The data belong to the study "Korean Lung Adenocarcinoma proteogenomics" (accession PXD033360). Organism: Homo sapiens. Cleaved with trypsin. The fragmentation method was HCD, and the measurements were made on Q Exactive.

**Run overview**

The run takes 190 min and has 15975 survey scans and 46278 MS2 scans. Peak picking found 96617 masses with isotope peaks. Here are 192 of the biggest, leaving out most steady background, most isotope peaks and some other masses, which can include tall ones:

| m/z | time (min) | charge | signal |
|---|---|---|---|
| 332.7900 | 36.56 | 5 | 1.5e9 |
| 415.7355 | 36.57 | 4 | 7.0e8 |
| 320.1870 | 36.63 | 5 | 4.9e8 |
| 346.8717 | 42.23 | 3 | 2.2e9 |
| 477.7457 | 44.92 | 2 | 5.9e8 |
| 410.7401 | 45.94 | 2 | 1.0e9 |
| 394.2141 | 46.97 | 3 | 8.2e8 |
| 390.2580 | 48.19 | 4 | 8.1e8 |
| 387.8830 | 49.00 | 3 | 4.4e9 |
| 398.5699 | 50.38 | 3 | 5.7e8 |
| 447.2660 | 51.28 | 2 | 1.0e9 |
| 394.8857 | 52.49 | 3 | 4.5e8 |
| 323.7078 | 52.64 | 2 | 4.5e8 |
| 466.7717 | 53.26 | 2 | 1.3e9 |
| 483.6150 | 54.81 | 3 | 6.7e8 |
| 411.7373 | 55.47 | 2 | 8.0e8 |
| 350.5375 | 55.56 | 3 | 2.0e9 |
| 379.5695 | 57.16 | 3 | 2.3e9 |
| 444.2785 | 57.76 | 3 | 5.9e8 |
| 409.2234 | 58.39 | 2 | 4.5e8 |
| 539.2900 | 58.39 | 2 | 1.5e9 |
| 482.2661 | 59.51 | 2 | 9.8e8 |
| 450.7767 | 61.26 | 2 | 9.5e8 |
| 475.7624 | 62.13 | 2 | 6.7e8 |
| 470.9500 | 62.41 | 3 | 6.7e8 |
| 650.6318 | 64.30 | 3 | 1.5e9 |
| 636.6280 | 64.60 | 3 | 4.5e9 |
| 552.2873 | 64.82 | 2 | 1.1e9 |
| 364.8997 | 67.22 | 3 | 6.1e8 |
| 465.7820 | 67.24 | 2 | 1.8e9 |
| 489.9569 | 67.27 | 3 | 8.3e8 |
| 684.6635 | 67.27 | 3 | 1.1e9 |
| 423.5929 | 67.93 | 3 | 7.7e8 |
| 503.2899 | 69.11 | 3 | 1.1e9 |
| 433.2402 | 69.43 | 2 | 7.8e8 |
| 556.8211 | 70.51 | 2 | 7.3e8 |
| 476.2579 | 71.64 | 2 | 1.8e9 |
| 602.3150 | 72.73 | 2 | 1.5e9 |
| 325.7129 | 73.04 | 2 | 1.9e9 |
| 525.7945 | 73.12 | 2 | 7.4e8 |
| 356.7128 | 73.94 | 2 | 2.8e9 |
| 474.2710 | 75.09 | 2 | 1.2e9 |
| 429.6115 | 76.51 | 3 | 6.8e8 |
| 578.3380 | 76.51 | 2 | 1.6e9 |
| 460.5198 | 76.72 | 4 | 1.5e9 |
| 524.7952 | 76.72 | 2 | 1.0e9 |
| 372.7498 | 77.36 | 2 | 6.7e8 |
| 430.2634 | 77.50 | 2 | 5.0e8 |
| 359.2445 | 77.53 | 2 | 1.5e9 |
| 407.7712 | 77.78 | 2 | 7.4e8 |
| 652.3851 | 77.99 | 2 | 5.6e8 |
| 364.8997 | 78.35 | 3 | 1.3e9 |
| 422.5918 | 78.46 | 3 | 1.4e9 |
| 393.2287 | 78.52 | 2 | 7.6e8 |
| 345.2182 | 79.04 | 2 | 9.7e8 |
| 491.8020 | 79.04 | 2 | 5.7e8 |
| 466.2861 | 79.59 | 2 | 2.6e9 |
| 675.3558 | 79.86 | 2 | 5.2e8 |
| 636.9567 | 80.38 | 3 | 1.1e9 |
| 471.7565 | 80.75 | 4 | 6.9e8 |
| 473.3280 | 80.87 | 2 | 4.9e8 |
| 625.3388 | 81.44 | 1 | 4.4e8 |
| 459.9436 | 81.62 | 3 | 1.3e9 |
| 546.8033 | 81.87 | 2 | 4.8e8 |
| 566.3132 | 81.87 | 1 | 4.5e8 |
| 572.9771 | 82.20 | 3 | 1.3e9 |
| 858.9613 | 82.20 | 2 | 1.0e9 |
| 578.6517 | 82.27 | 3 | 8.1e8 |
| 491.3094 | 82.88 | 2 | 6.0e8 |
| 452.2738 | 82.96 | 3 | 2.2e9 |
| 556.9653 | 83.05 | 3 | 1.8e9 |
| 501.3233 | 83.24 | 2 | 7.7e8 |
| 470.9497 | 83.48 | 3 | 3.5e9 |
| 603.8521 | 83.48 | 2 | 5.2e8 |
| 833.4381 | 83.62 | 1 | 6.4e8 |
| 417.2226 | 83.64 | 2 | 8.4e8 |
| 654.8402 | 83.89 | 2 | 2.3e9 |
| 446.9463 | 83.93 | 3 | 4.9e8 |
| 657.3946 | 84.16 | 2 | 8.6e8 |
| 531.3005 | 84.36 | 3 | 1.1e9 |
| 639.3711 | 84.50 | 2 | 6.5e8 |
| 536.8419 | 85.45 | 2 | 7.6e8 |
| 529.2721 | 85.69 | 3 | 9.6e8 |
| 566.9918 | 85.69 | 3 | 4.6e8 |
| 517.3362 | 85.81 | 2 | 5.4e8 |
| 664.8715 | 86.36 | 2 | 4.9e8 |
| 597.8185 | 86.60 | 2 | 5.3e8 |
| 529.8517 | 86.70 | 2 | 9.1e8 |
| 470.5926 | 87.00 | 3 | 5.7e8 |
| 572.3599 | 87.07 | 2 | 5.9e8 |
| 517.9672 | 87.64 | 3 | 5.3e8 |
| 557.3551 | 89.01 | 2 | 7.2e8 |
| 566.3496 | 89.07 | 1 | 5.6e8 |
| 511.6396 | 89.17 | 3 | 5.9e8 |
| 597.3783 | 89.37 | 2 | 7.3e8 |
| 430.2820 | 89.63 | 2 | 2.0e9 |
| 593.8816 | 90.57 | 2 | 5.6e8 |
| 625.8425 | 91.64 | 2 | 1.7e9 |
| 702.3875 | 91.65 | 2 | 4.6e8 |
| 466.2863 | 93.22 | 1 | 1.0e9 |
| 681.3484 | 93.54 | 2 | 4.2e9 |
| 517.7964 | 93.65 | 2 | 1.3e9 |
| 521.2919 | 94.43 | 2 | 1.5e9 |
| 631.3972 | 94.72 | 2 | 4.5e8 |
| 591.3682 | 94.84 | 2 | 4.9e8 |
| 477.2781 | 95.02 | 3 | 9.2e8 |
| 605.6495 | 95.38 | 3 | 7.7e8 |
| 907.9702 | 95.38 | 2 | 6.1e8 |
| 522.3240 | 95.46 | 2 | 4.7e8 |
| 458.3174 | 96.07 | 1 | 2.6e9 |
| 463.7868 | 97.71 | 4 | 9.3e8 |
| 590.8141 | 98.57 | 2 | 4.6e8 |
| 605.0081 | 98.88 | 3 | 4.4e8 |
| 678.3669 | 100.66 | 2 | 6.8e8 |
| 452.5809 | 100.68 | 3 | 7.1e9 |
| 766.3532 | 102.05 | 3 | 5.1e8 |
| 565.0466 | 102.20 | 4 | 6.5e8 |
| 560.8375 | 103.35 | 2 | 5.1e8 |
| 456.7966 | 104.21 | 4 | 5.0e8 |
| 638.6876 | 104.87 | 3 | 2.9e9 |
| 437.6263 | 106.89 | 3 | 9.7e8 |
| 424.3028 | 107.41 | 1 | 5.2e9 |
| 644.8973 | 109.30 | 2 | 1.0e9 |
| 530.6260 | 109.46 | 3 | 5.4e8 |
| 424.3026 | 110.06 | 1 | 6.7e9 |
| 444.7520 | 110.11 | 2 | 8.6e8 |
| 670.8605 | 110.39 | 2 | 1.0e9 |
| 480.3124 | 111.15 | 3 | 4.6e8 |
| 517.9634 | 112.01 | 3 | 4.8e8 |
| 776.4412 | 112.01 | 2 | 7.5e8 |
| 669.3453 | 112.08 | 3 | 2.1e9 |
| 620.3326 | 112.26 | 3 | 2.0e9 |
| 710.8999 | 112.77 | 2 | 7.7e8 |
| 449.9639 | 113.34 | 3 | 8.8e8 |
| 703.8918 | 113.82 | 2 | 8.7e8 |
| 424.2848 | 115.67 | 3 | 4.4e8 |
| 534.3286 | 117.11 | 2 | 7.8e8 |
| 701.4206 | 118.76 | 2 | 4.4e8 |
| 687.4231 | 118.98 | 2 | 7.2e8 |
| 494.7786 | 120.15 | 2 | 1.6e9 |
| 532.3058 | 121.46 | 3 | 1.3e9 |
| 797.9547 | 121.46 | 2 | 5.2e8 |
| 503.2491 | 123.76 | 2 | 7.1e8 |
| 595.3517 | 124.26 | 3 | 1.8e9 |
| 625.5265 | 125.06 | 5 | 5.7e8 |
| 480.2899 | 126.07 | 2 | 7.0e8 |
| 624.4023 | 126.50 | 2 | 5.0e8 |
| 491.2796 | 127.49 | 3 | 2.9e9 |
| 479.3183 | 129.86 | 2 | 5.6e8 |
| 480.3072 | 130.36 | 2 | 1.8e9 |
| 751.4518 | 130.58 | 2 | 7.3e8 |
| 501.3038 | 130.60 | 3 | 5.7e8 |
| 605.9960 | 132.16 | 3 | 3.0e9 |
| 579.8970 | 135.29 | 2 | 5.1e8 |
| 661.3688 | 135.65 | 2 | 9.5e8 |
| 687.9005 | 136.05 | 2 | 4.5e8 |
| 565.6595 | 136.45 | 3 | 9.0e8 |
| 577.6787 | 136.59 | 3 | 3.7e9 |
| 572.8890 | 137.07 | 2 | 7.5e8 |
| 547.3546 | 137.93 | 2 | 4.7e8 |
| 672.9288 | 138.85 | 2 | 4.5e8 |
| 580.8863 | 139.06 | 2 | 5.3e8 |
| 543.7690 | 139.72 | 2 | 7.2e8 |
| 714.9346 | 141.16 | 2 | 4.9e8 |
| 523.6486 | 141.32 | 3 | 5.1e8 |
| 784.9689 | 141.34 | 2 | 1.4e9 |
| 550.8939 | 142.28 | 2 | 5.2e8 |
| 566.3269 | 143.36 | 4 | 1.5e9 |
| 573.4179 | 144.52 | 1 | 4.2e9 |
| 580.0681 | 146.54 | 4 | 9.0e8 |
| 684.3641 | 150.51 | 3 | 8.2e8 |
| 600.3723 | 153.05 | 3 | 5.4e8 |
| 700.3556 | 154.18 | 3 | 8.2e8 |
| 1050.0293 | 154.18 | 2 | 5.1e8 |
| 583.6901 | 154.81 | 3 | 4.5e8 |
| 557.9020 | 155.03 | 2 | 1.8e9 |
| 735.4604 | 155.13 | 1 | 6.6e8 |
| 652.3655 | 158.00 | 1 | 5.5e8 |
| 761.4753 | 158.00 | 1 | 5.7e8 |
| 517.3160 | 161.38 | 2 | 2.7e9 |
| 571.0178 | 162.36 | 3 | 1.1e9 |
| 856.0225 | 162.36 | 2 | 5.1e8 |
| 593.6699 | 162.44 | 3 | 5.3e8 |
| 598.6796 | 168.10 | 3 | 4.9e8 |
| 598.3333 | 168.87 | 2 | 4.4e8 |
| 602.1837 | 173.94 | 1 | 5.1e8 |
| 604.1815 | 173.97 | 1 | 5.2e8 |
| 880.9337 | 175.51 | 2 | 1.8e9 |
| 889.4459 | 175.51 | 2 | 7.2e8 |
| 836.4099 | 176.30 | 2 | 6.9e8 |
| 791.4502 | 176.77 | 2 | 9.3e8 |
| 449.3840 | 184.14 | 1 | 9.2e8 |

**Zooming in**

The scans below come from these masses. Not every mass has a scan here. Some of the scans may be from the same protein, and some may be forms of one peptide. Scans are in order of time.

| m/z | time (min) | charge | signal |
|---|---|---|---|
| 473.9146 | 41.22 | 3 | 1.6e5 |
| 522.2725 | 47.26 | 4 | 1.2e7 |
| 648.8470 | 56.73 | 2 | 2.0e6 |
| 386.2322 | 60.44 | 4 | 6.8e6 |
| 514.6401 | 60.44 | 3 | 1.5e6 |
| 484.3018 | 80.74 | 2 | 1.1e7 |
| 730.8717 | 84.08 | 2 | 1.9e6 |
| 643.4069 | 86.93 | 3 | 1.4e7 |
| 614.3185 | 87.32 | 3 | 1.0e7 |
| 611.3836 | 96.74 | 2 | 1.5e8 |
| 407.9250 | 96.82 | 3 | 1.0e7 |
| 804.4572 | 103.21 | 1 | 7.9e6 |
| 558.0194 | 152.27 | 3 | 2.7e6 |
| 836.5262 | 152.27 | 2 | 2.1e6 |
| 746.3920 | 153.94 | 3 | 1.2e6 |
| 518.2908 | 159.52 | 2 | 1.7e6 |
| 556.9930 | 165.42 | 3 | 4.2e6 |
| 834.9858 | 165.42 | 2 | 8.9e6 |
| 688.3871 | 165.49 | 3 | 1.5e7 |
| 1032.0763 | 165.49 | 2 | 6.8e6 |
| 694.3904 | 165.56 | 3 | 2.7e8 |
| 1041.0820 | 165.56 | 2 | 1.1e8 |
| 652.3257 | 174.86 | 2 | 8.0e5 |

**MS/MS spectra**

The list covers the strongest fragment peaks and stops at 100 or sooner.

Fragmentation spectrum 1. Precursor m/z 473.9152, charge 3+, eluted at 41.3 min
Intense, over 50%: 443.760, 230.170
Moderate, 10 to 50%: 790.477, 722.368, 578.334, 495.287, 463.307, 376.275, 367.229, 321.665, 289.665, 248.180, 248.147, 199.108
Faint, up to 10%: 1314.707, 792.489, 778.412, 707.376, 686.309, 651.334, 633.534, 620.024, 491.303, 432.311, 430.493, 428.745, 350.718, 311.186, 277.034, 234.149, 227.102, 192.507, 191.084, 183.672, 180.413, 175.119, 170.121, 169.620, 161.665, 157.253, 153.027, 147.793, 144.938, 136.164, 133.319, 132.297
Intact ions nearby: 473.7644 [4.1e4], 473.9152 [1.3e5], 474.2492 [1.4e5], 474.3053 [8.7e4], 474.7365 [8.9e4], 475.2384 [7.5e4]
Peaks accounted for: 376.275 is y1, 463.307 is y2, 578.334 is y3, 707.376 is y4, 778.412 is y5, 367.229 is b1, 495.287 is b2, 248.147 is b2++, 321.665 is b3++, 230.170 is intact tag
Best match: (+229.16)-HQM(+15.99)AEDSK(+229.16) [99%]
From: Formin-binding protein 1 (FNBP1, Q96RU3)

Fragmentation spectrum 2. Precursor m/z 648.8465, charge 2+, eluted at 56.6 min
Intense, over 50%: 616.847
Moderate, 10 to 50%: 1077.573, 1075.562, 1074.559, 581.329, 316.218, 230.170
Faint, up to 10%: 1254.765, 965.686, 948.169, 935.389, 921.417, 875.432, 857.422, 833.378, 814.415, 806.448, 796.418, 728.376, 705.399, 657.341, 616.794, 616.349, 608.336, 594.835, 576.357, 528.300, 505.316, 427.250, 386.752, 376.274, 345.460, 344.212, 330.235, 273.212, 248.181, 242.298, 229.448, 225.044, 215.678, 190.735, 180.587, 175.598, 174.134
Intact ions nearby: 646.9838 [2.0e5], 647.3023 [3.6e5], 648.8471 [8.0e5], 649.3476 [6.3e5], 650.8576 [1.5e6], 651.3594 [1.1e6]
Peaks accounted for: 376.274 is y1, 505.316 is y2, 576.357 is y3, 705.399 is y4, 806.448 is y5, 344.212 is b1, 921.417 is b6, 427.250 is b2-CH4SO, 528.300 is b3-CH4SO, 657.341 is b4-CH4SO, 728.376 is b5-CH4SO, 857.422 is b6-CH4SO, 316.218 is a1, 616.847 is prec-CH4SO++, 230.170 is intact tag
Best match: (+229.16)-NM(+15.99)TEAEK(+229.16) [99%]
From: Neutrophil cytosol factor 2 (NCF2, P19878)

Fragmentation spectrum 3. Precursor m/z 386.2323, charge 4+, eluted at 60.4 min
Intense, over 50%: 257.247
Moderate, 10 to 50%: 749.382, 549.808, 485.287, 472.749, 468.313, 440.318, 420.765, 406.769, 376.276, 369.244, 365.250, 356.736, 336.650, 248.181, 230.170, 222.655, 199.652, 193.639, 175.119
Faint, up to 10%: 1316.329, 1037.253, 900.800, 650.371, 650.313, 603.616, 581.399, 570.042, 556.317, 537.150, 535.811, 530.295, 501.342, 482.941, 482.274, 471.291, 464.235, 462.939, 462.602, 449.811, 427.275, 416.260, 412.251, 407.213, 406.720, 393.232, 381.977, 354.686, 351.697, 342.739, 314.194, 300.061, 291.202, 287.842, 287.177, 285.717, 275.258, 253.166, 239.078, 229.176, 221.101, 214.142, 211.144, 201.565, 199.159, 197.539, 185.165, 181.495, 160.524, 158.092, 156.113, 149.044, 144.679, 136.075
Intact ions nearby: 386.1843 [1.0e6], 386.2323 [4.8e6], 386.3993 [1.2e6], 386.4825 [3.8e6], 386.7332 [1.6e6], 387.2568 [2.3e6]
Peaks accounted for: 175.119 is y1, 222.655 is y3++, 287.177 is y4++, 351.697 is y5++, 472.749 is y7++, 193.639 is b1++, 356.736 is b4++, 420.765 is b5++, 485.287 is b6++, 549.808 is b7++, 158.092 is y1-NH3, 314.194 is y2-NH3, 427.275 is y3-NH3, 214.142 is y3-NH3++, 556.317 is y4-NH3, 406.720 is y6-H2O++, 407.213 is y6-NH3++, 464.235 is y7-NH3++, 468.313 is b2-NH3, 581.399 is b3-NH3, 291.202 is b3-NH3++, 412.251 is b5-NH3++, 381.977 is prec-NH3++++, 230.170 is intact tag
Best match: (+229.16)-RVINQEELRR [99%]
From: Zinc finger protein 830 (ZNF830, Q96NB3)

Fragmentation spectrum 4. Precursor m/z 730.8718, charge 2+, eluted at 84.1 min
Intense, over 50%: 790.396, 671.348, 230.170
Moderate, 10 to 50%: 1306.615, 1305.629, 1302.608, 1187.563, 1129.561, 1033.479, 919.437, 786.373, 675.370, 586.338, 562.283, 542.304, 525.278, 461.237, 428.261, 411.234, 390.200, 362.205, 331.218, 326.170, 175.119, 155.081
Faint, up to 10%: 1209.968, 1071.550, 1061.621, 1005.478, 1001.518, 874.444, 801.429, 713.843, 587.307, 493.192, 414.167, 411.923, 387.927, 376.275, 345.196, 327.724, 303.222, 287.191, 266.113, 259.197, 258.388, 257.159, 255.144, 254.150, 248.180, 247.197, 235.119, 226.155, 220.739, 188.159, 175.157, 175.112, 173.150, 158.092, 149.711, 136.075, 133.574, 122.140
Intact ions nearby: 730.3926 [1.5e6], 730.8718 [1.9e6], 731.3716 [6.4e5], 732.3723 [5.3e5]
Peaks accounted for: 175.119 is y1, 428.261 is y4, 542.304 is y5, 671.348 is y6, 786.373 is y7, 1071.550 is y10, 390.200 is b1, 461.237 is b2, 562.283 is b3, 675.370 is b4, 790.396 is b5, 919.437 is b6, 1033.479 is b7, 1187.563 is b9, 158.092 is y1-NH3, 257.159 is y2-NH3, 411.234 is y4-NH3, 525.278 is y5-NH3, 362.205 is a1, 155.081 is internal-PG, 254.150 is internal-PGV, 230.170 is intact tag
Best match: (+229.16)-C(+57.02)ATLDENPGVR [99%]
From: Syntaxin-binding protein 3 (STXBP3, O00186)

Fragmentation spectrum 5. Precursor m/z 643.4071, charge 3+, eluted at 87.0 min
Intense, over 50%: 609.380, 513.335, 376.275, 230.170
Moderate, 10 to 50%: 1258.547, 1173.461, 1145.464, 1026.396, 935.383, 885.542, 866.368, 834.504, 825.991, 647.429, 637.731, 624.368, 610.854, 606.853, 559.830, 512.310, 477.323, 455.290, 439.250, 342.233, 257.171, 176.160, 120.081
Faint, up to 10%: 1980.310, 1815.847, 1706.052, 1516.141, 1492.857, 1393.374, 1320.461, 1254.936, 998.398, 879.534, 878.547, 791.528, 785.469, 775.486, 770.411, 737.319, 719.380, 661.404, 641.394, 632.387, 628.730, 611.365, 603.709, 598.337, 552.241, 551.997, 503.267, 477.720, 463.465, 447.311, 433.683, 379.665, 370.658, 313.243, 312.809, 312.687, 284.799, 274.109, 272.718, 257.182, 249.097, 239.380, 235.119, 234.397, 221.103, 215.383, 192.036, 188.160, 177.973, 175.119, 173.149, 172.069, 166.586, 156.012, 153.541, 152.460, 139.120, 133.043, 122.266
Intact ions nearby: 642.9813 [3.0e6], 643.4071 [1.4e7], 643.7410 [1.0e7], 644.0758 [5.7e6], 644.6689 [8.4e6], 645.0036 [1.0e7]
Peaks accounted for: -
Best match: unassigned

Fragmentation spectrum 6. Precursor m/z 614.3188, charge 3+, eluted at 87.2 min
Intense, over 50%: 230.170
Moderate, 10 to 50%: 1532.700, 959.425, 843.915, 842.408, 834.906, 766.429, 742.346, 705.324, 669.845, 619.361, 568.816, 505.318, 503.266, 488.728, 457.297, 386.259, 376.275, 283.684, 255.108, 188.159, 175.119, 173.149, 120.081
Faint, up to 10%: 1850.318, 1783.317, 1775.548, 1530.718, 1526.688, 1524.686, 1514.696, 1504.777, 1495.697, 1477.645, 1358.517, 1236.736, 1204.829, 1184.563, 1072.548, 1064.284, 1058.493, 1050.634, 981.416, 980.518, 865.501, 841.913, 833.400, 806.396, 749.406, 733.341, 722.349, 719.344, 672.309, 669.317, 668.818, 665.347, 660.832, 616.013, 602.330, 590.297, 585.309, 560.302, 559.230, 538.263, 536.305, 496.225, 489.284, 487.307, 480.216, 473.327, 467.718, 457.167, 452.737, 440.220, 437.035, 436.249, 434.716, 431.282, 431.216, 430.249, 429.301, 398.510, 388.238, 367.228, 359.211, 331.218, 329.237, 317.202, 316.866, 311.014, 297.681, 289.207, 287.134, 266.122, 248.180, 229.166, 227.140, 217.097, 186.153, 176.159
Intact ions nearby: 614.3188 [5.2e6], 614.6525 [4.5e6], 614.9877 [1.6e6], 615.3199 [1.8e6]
Peaks accounted for: 376.275 is y1, 505.318 is y2, 619.361 is y3, 766.429 is y4, 865.501 is y5, 980.518 is y6, 568.816 is y7++, 669.845 is y9++, 317.202 is b1, 388.238 is b2, 503.266 is b3, 590.297 is b4, 705.324 is b5, 431.216 is b6++, 488.728 is b7++, 538.263 is b8++, 668.818 is b10++, 733.341 is b11++, 487.307 is y2-H2O, 602.330 is y3-NH3, 749.406 is y4-NH3, 560.302 is y7-NH3++, 959.425 is b7-NH3, 480.216 is b7-NH3++, 1058.493 is b8-NH3, 289.207 is a1, 120.081 is immonium F, 230.170 is intact tag, 669.317 is b10++ iso1
Best match: (+229.16)-SADSDRDVFNEK(+229.16) [99%]
From: Peptidylprolyl isomerase domain and WD repeat-containing protein 1 (PPWD1, Q96BP3)

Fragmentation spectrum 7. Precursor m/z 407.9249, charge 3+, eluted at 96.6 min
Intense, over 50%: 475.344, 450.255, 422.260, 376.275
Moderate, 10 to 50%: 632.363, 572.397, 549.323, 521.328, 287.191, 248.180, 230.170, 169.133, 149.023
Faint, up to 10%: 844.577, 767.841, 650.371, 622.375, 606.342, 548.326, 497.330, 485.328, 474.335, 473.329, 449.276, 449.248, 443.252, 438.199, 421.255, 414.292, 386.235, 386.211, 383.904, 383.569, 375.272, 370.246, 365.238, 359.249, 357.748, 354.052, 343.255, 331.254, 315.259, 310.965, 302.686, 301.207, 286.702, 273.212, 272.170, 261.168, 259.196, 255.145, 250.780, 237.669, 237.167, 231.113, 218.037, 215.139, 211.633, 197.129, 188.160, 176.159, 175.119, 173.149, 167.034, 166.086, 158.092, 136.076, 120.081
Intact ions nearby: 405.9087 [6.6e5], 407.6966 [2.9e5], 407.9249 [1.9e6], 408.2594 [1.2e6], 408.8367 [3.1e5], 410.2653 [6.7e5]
Peaks accounted for: 376.275 is y1, 475.344 is y2, 572.397 is y3, 286.702 is y3++, 287.191 is b1, 450.255 is b2, 549.323 is b3, 650.371 is b4, 359.249 is y1-NH3, 632.363 is b4-H2O, 259.196 is a1, 422.260 is a2, 521.328 is a3, 622.375 is a4, 169.133 is internal-PV-CO, 197.129 is internal-PV, 136.076 is immonium Y, 230.170 is intact tag
Best match: (+229.16)-GYVTPVK(+229.16) [95%]
From: Procathepsin L (CTSL, P07711) (or a close relative)

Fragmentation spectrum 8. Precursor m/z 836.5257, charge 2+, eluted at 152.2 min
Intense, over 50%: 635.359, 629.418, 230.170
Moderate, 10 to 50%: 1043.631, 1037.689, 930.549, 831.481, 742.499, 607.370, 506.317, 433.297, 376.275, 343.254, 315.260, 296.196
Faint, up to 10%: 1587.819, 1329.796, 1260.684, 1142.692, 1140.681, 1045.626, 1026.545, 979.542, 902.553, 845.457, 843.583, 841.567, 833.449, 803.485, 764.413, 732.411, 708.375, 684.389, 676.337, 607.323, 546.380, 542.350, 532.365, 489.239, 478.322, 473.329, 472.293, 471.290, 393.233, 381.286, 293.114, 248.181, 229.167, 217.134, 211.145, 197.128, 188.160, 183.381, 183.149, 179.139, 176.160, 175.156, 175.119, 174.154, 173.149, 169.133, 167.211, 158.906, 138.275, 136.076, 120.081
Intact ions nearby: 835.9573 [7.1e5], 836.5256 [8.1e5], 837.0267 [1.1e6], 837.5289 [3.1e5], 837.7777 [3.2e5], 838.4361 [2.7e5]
Peaks accounted for: 376.275 is y1, 433.297 is y2, 532.365 is y3, 629.418 is y4, 742.499 is y5, 841.567 is y6, 1037.689 is y8, 1329.796 is y10, 343.254 is b1, 506.317 is b2, 635.359 is b3, 732.411 is b4, 831.481 is b5, 930.549 is b6, 1043.631 is b7, 1140.681 is b8, 315.260 is a1, 478.322 is a2, 607.370 is a3, 803.485 is a5, 902.553 is a6, 169.133 is internal-PV-CO, 183.149 is internal-IP-CO, 197.128 is internal-PV, 211.145 is internal-IP, 293.114 is internal-YE, 296.196 is internal-PVV, 136.076 is immonium Y, 230.170 is intact tag
Best match: (+229.16)-LYEPVVIPVGK(+229.16) [99%]
From: Neutrophil cytosol factor 2 (NCF2, P19878)
Looks chimeric with: (+229.16)-YVDTPFGK(+229.16)PSDALILGK(+229.16) (3+), giving 546.380 is y3, 708.375 is b4, 843.583 is y6, 1142.692 is y9

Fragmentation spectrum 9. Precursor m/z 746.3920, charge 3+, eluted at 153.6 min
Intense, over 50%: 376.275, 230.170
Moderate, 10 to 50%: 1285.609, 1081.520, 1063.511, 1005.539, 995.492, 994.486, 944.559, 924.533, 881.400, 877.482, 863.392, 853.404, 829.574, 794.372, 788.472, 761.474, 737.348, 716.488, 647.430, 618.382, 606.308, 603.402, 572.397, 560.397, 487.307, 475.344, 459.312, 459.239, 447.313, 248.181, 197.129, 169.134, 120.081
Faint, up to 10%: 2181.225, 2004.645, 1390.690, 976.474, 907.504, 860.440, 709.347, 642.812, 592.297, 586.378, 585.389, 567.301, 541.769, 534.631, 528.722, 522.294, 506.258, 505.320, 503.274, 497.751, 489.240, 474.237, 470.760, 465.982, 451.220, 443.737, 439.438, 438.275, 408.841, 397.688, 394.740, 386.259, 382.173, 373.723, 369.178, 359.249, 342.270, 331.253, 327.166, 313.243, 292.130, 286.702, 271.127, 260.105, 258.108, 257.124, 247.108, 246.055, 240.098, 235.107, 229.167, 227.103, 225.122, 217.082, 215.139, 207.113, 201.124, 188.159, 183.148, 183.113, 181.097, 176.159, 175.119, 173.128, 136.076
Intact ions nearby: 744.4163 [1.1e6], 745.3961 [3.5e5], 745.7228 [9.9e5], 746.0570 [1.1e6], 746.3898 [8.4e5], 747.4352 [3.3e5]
Peaks accounted for: 376.275 is y1, 459.239 is b2, 606.308 is b3, 737.348 is b4, 794.372 is b5, 881.400 is b6, 994.486 is b7, 1081.520 is b8, 1285.609 is b10, 359.249 is y1-NH3, 459.312 is y2-CH4SO, 572.397 is y3-CH4SO, 618.382 is y3-H2O, 788.472 is y5-CH4SO, 944.559 is y7-CH4SO, 863.392 is b6-H2O, 976.474 is b7-H2O, 1063.511 is b8-H2O, 853.404 is a6, 292.130 is internal-SFG, 120.081 is immonium F, 230.170 is intact tag, 995.492 is b7 iso1
Best match: (+229.16)-NDFMGSLSFGVSELM(+15.99)K(+229.16) at M+1 [90%]
From: Protein kinase C alpha type (PRKCA, P17252)

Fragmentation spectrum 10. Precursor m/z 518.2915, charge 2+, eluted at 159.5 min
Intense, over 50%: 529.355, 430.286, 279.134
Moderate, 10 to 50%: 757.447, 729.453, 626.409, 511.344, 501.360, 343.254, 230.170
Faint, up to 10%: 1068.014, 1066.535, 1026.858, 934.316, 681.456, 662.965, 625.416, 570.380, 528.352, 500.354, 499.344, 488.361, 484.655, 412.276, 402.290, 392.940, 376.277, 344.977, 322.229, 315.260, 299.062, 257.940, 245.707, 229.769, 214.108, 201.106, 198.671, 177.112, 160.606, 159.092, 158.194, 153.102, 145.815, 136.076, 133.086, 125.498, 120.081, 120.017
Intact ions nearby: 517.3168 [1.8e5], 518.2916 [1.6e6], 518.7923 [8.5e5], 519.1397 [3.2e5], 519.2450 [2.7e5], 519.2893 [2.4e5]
Peaks accounted for: 279.134 is y2, 343.254 is b1, 430.286 is b2, 529.355 is b3, 626.409 is b4, 757.447 is b5, 412.276 is b2-H2O, 511.344 is b3-H2O, 315.260 is a1, 402.290 is a2, 501.360 is a3, 729.453 is a5, 136.076 is immonium Y, 230.170 is intact tag
Best match: (+229.16)-LSVPMPY [90%]
From: Neutrophil cytosol factor 2 (NCF2, P19878)

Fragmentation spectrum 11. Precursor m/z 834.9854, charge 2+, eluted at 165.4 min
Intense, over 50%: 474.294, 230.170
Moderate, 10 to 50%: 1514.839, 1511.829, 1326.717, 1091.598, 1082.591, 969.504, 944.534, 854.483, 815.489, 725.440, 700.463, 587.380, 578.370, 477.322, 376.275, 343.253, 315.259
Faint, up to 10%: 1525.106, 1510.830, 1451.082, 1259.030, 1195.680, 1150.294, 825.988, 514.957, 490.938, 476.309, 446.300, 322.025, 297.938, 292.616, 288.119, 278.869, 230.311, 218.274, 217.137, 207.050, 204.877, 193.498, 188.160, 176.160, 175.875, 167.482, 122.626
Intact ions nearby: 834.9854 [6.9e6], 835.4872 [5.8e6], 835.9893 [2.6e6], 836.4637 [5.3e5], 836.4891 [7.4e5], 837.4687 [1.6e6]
Peaks accounted for: 376.275 is y1, 477.322 is y2, 578.370 is y3, 725.440 is y4, 854.483 is y5, 969.504 is y6, 1082.591 is y7, 1195.680 is y8, 1326.717 is y9, 343.253 is b1, 474.294 is b2, 587.380 is b3, 700.463 is b4, 815.489 is b5, 944.534 is b6, 1091.598 is b7, 315.259 is a1, 446.300 is a2, 825.988 is prec-H2O++, 230.170 is intact tag
Best match: (+229.16)-IMLLDEFTTK(+229.16) [99%]
From: Syntaxin-binding protein 3 (STXBP3, O00186)

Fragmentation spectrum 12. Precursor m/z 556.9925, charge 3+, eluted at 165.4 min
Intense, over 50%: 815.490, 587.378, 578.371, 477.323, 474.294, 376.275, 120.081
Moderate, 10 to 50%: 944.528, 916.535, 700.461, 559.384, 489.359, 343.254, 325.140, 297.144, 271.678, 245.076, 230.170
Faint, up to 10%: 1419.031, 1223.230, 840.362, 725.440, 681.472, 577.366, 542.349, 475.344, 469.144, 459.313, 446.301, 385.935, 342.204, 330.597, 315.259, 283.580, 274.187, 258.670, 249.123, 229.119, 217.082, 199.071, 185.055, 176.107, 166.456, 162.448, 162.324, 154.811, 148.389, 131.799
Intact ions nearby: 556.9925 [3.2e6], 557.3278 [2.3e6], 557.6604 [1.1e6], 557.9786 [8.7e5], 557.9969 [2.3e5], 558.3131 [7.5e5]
Same neutral mass as scan 11, at another charge and at about the same time. Shared peaks include scan 11's b3, b4, b5, b6, y1, y2, y3 and y4.
Peaks accounted for: 376.275 is y1, 477.323 is y2, 578.371 is y3, 725.440 is y4, 343.254 is b1, 474.294 is b2, 587.378 is b3, 700.461 is b4, 815.490 is b5, 944.528 is b6, 459.313 is y2-H2O, 315.259 is a1, 446.301 is a2, 559.384 is a3, 916.535 is a6, 217.082 is internal-DE-CO, 229.119 is internal-LD, 245.076 is internal-DE, 249.123 is internal-FT, 342.204 is internal-LLD, 120.081 is immonium F, 230.170 is intact tag
Best match: (+229.16)-IMLLDEFTTK(+229.16) [99%]
From: Syntaxin-binding protein 3 (STXBP3, O00186)

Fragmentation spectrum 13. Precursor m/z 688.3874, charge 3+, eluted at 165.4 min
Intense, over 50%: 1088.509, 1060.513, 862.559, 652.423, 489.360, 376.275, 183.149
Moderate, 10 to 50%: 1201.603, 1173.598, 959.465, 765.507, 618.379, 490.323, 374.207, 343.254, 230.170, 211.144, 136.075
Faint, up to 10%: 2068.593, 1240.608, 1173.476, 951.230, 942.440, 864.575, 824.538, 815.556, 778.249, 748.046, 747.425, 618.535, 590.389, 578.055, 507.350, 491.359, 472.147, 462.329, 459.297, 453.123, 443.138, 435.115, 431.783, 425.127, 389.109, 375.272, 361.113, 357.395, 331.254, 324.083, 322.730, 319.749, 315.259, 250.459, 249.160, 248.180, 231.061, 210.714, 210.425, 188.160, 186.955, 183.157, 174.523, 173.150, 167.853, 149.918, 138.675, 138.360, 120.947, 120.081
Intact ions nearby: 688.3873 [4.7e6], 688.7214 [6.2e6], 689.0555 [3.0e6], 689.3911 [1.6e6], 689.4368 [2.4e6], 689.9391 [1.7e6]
Peaks accounted for: 376.275 is y1, 489.360 is y2, 652.423 is y3, 765.507 is y4, 862.559 is y5, 431.783 is y5++, 343.254 is b1, 490.323 is b2, 618.379 is b3, 747.425 is b4, 959.465 is b6, 1088.509 is b7, 1201.603 is b8, 942.440 is b6-NH3, 315.259 is a1, 462.329 is a2, 590.389 is a3, 1060.513 is a7, 1173.598 is a8, 183.149 is internal-IP-CO, 211.144 is internal-IP, 374.207 is internal-PLY, 120.081 is immonium F, 136.075 is immonium Y, 230.170 is intact tag
Best match: (+229.16)-LFQEDD(-18.01)EIPLYLK(+229.16) [45%]; alternatively (+229.16)-LFQED(-18.01)DEIPLYLK(+229.16) [45%]
From: Cytochrome c oxidase subunit 7A2, mitochondrial (COX7A2, P14406)

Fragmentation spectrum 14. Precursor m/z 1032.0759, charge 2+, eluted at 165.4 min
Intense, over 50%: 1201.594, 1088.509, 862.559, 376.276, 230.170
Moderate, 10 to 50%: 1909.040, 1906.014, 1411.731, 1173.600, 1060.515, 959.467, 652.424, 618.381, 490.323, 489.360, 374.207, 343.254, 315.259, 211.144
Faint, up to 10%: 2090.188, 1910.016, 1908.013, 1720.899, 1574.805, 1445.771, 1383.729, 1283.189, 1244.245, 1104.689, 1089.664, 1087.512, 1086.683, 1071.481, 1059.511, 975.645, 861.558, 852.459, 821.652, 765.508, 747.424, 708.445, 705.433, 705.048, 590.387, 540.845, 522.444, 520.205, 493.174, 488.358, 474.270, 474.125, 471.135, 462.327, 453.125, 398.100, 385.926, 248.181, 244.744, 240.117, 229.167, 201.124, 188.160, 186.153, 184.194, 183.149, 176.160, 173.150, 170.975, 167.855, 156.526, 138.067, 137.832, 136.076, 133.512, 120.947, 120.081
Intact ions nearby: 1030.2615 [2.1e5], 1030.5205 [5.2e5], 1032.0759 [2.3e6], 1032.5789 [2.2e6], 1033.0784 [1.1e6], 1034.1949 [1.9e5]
Peaks accounted for: 376.276 is y1, 489.360 is y2, 652.424 is y3, 765.508 is y4, 862.559 is y5, 975.645 is y6, 1104.689 is y7, 1445.771 is y10, 1720.899 is y12, 343.254 is b1, 490.323 is b2, 618.381 is b3, 747.424 is b4, 959.467 is b6, 1088.509 is b7, 1201.594 is b8, 1411.731 is b10, 1574.805 is b11, 1086.683 is y7-H2O, 1071.481 is b7-NH3, 315.259 is a1, 462.327 is a2, 590.387 is a3, 1060.515 is a7, 1173.600 is a8, 1383.729 is a10, 183.149 is internal-IP-CO, 211.144 is internal-IP, 374.207 is internal-PLY, 471.135 is internal-ED(-18.01)DE, 120.081 is immonium F, 136.076 is immonium Y, 230.170 is intact tag
Best match: (+229.16)-LFQED(-18.01)DEIPLYLK(+229.16) [45%]; alternatively (+229.16)-LFQEDD(-18.01)EIPLYLK(+229.16) [45%]
From: Cytochrome c oxidase subunit 7A2, mitochondrial (COX7A2, P14406)

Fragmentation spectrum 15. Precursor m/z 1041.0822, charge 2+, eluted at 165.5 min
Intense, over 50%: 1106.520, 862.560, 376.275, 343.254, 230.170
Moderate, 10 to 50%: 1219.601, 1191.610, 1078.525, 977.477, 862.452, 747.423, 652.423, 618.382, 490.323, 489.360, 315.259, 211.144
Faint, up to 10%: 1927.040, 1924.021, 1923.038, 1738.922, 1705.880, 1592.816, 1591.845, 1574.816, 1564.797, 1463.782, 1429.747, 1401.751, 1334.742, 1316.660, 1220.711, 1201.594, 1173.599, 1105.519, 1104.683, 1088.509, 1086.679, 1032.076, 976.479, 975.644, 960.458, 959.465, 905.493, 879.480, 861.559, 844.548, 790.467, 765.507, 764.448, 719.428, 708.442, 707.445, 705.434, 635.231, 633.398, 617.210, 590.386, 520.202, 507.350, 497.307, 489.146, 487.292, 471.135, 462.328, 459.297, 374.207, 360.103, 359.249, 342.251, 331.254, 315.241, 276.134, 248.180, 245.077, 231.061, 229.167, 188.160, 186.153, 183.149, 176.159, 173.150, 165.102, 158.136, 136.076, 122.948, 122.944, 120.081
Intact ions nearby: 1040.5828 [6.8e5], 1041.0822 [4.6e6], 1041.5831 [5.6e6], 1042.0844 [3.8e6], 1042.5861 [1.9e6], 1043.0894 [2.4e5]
Peaks accounted for: 376.275 is y1, 489.360 is y2, 652.423 is y3, 765.507 is y4, 862.560 is y5, 975.644 is y6, 1104.683 is y7, 1334.742 is y9, 1463.782 is y10, 1591.845 is y11, 1738.922 is y12, 343.254 is b1, 490.323 is b2, 618.382 is b3, 747.423 is b4, 862.452 is b5, 977.477 is b6, 1106.520 is b7, 1219.601 is b8, 1316.660 is b9, 1429.747 is b10, 1592.816 is b11, 1705.880 is b12, 359.249 is y1-NH3, 1086.679 is y7-H2O, 959.465 is b6-H2O, 960.458 is b6-NH3, 1088.509 is b7-H2O, 1201.594 is b8-H2O, 315.259 is a1, 462.328 is a2, 590.386 is a3, 719.428 is a4, 1078.525 is a7, 1191.610 is a8, 1401.751 is a10, 1032.076 is prec-H2O++, 183.149 is internal-IP-CO, 211.144 is internal-IP, 231.061 is internal-DD, 245.077 is internal-ED, 276.134 is internal-FQ, 360.103 is internal-EDD, 374.207 is internal-PLY, 487.292 is internal-IPLY, 489.146 is internal-EDDE, 520.202 is internal-FQED, 120.081 is immonium F, 136.076 is immonium Y, 230.170 is intact tag
Best match: (+229.16)-LFQEDDEIPLYLK(+229.16) [99%]
From: Cytochrome c oxidase subunit 7A2, mitochondrial (COX7A2, P14406)

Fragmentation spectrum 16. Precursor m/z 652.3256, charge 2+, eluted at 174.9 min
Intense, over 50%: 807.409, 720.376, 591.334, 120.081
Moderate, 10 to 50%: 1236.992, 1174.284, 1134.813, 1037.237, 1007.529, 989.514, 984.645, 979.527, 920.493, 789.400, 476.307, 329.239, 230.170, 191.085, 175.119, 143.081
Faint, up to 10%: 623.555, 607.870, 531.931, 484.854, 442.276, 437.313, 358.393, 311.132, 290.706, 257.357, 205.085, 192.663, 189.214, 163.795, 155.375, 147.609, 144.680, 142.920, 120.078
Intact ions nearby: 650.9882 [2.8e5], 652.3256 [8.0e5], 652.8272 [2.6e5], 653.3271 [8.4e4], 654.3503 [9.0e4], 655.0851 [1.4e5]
Peaks accounted for: 329.239 is b1, 476.307 is b2, 591.334 is b3, 720.376 is b4, 807.409 is b5, 920.493 is b6, 1007.529 is b7, 789.400 is b5-H2O, 989.514 is b7-H2O, 979.527 is a7, 120.081 is immonium F, 230.170 is intact tag
Best match: (+229.16)-VFDESLSMF [99%]
From: Peptidylprolyl isomerase domain and WD repeat-containing protein 1 (PPWD1, Q96BP3)

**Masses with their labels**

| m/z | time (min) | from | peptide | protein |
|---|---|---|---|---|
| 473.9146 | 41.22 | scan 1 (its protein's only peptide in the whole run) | (+229.16)-HQM(+15.99)AEDSK(+229.16) | FNBP1 (rests on one peptide) |
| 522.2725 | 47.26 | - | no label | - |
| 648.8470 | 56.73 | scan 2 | (+229.16)-NM(+15.99)TEAEK(+229.16) | NCF2 |
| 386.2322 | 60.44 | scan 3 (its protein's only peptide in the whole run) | (+229.16)-RVINQEELRR | ZNF830 (rests on one peptide) |
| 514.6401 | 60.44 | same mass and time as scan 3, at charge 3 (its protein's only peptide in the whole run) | (+229.16)-RVINQEELRR | ZNF830 (rests on one peptide) |
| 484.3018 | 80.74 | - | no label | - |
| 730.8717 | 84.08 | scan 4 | (+229.16)-C(+57.02)ATLDENPGVR | STXBP3 |
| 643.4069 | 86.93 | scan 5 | no label | - |
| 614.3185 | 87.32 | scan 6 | (+229.16)-SADSDRDVFNEK(+229.16) | PPWD1 |
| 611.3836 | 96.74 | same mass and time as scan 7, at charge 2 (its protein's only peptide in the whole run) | (+229.16)-GYVTPVK(+229.16) | CTSL (or a close relative) (rests on one peptide) |
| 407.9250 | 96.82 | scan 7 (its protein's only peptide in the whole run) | (+229.16)-GYVTPVK(+229.16) | CTSL (or a close relative) (rests on one peptide) |
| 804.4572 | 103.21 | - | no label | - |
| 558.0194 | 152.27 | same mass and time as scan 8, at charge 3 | (+229.16)-LYEPVVIPVGK(+229.16) | NCF2 |
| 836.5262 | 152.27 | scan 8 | (+229.16)-LYEPVVIPVGK(+229.16) | NCF2 |
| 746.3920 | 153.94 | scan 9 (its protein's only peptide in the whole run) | (+229.16)-NDFMGSLSFGVSELM(+15.99)K(+229.16) at M+1 | PRKCA (rests on one peptide) |
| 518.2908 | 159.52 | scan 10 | (+229.16)-LSVPMPY | NCF2 |
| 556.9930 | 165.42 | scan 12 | (+229.16)-IMLLDEFTTK(+229.16) | STXBP3 |
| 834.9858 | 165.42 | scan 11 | (+229.16)-IMLLDEFTTK(+229.16) | STXBP3 |
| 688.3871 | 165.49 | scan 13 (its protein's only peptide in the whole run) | (+229.16)-LFQEDD(-18.01)EIPLYLK(+229.16) (site uncertain) | COX7A2 (rests on one peptide) |
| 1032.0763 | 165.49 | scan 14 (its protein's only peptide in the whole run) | (+229.16)-LFQED(-18.01)DEIPLYLK(+229.16) (site uncertain) | COX7A2 (rests on one peptide) |
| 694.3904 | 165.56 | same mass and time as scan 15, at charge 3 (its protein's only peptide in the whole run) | (+229.16)-LFQEDDEIPLYLK(+229.16) | COX7A2 (rests on one peptide) |
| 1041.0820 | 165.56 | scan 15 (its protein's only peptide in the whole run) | (+229.16)-LFQEDDEIPLYLK(+229.16) | COX7A2 (rests on one peptide) |
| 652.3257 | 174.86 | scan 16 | (+229.16)-VFDESLSMF | PPWD1 |

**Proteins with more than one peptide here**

- Scans 2, 8 and 10: 3 peptides of Neutrophil cytosol factor 2 (NCF2, P19878). These scans cover residues 52-58, 171-181 and 346-352 of its 526 residues.
- Scans 4, 11 and 12: 2 peptides of Syntaxin-binding protein 3 (STXBP3, O00186). These scans cover residues 34-43 and 185-195 of its 592 residues.
- Scans 6 and 16: 2 peptides of Peptidylprolyl isomerase domain and WD repeat-containing protein 1 (PPWD1, Q96BP3). These scans cover residues 317-325 and 461-472 of its 646 residues.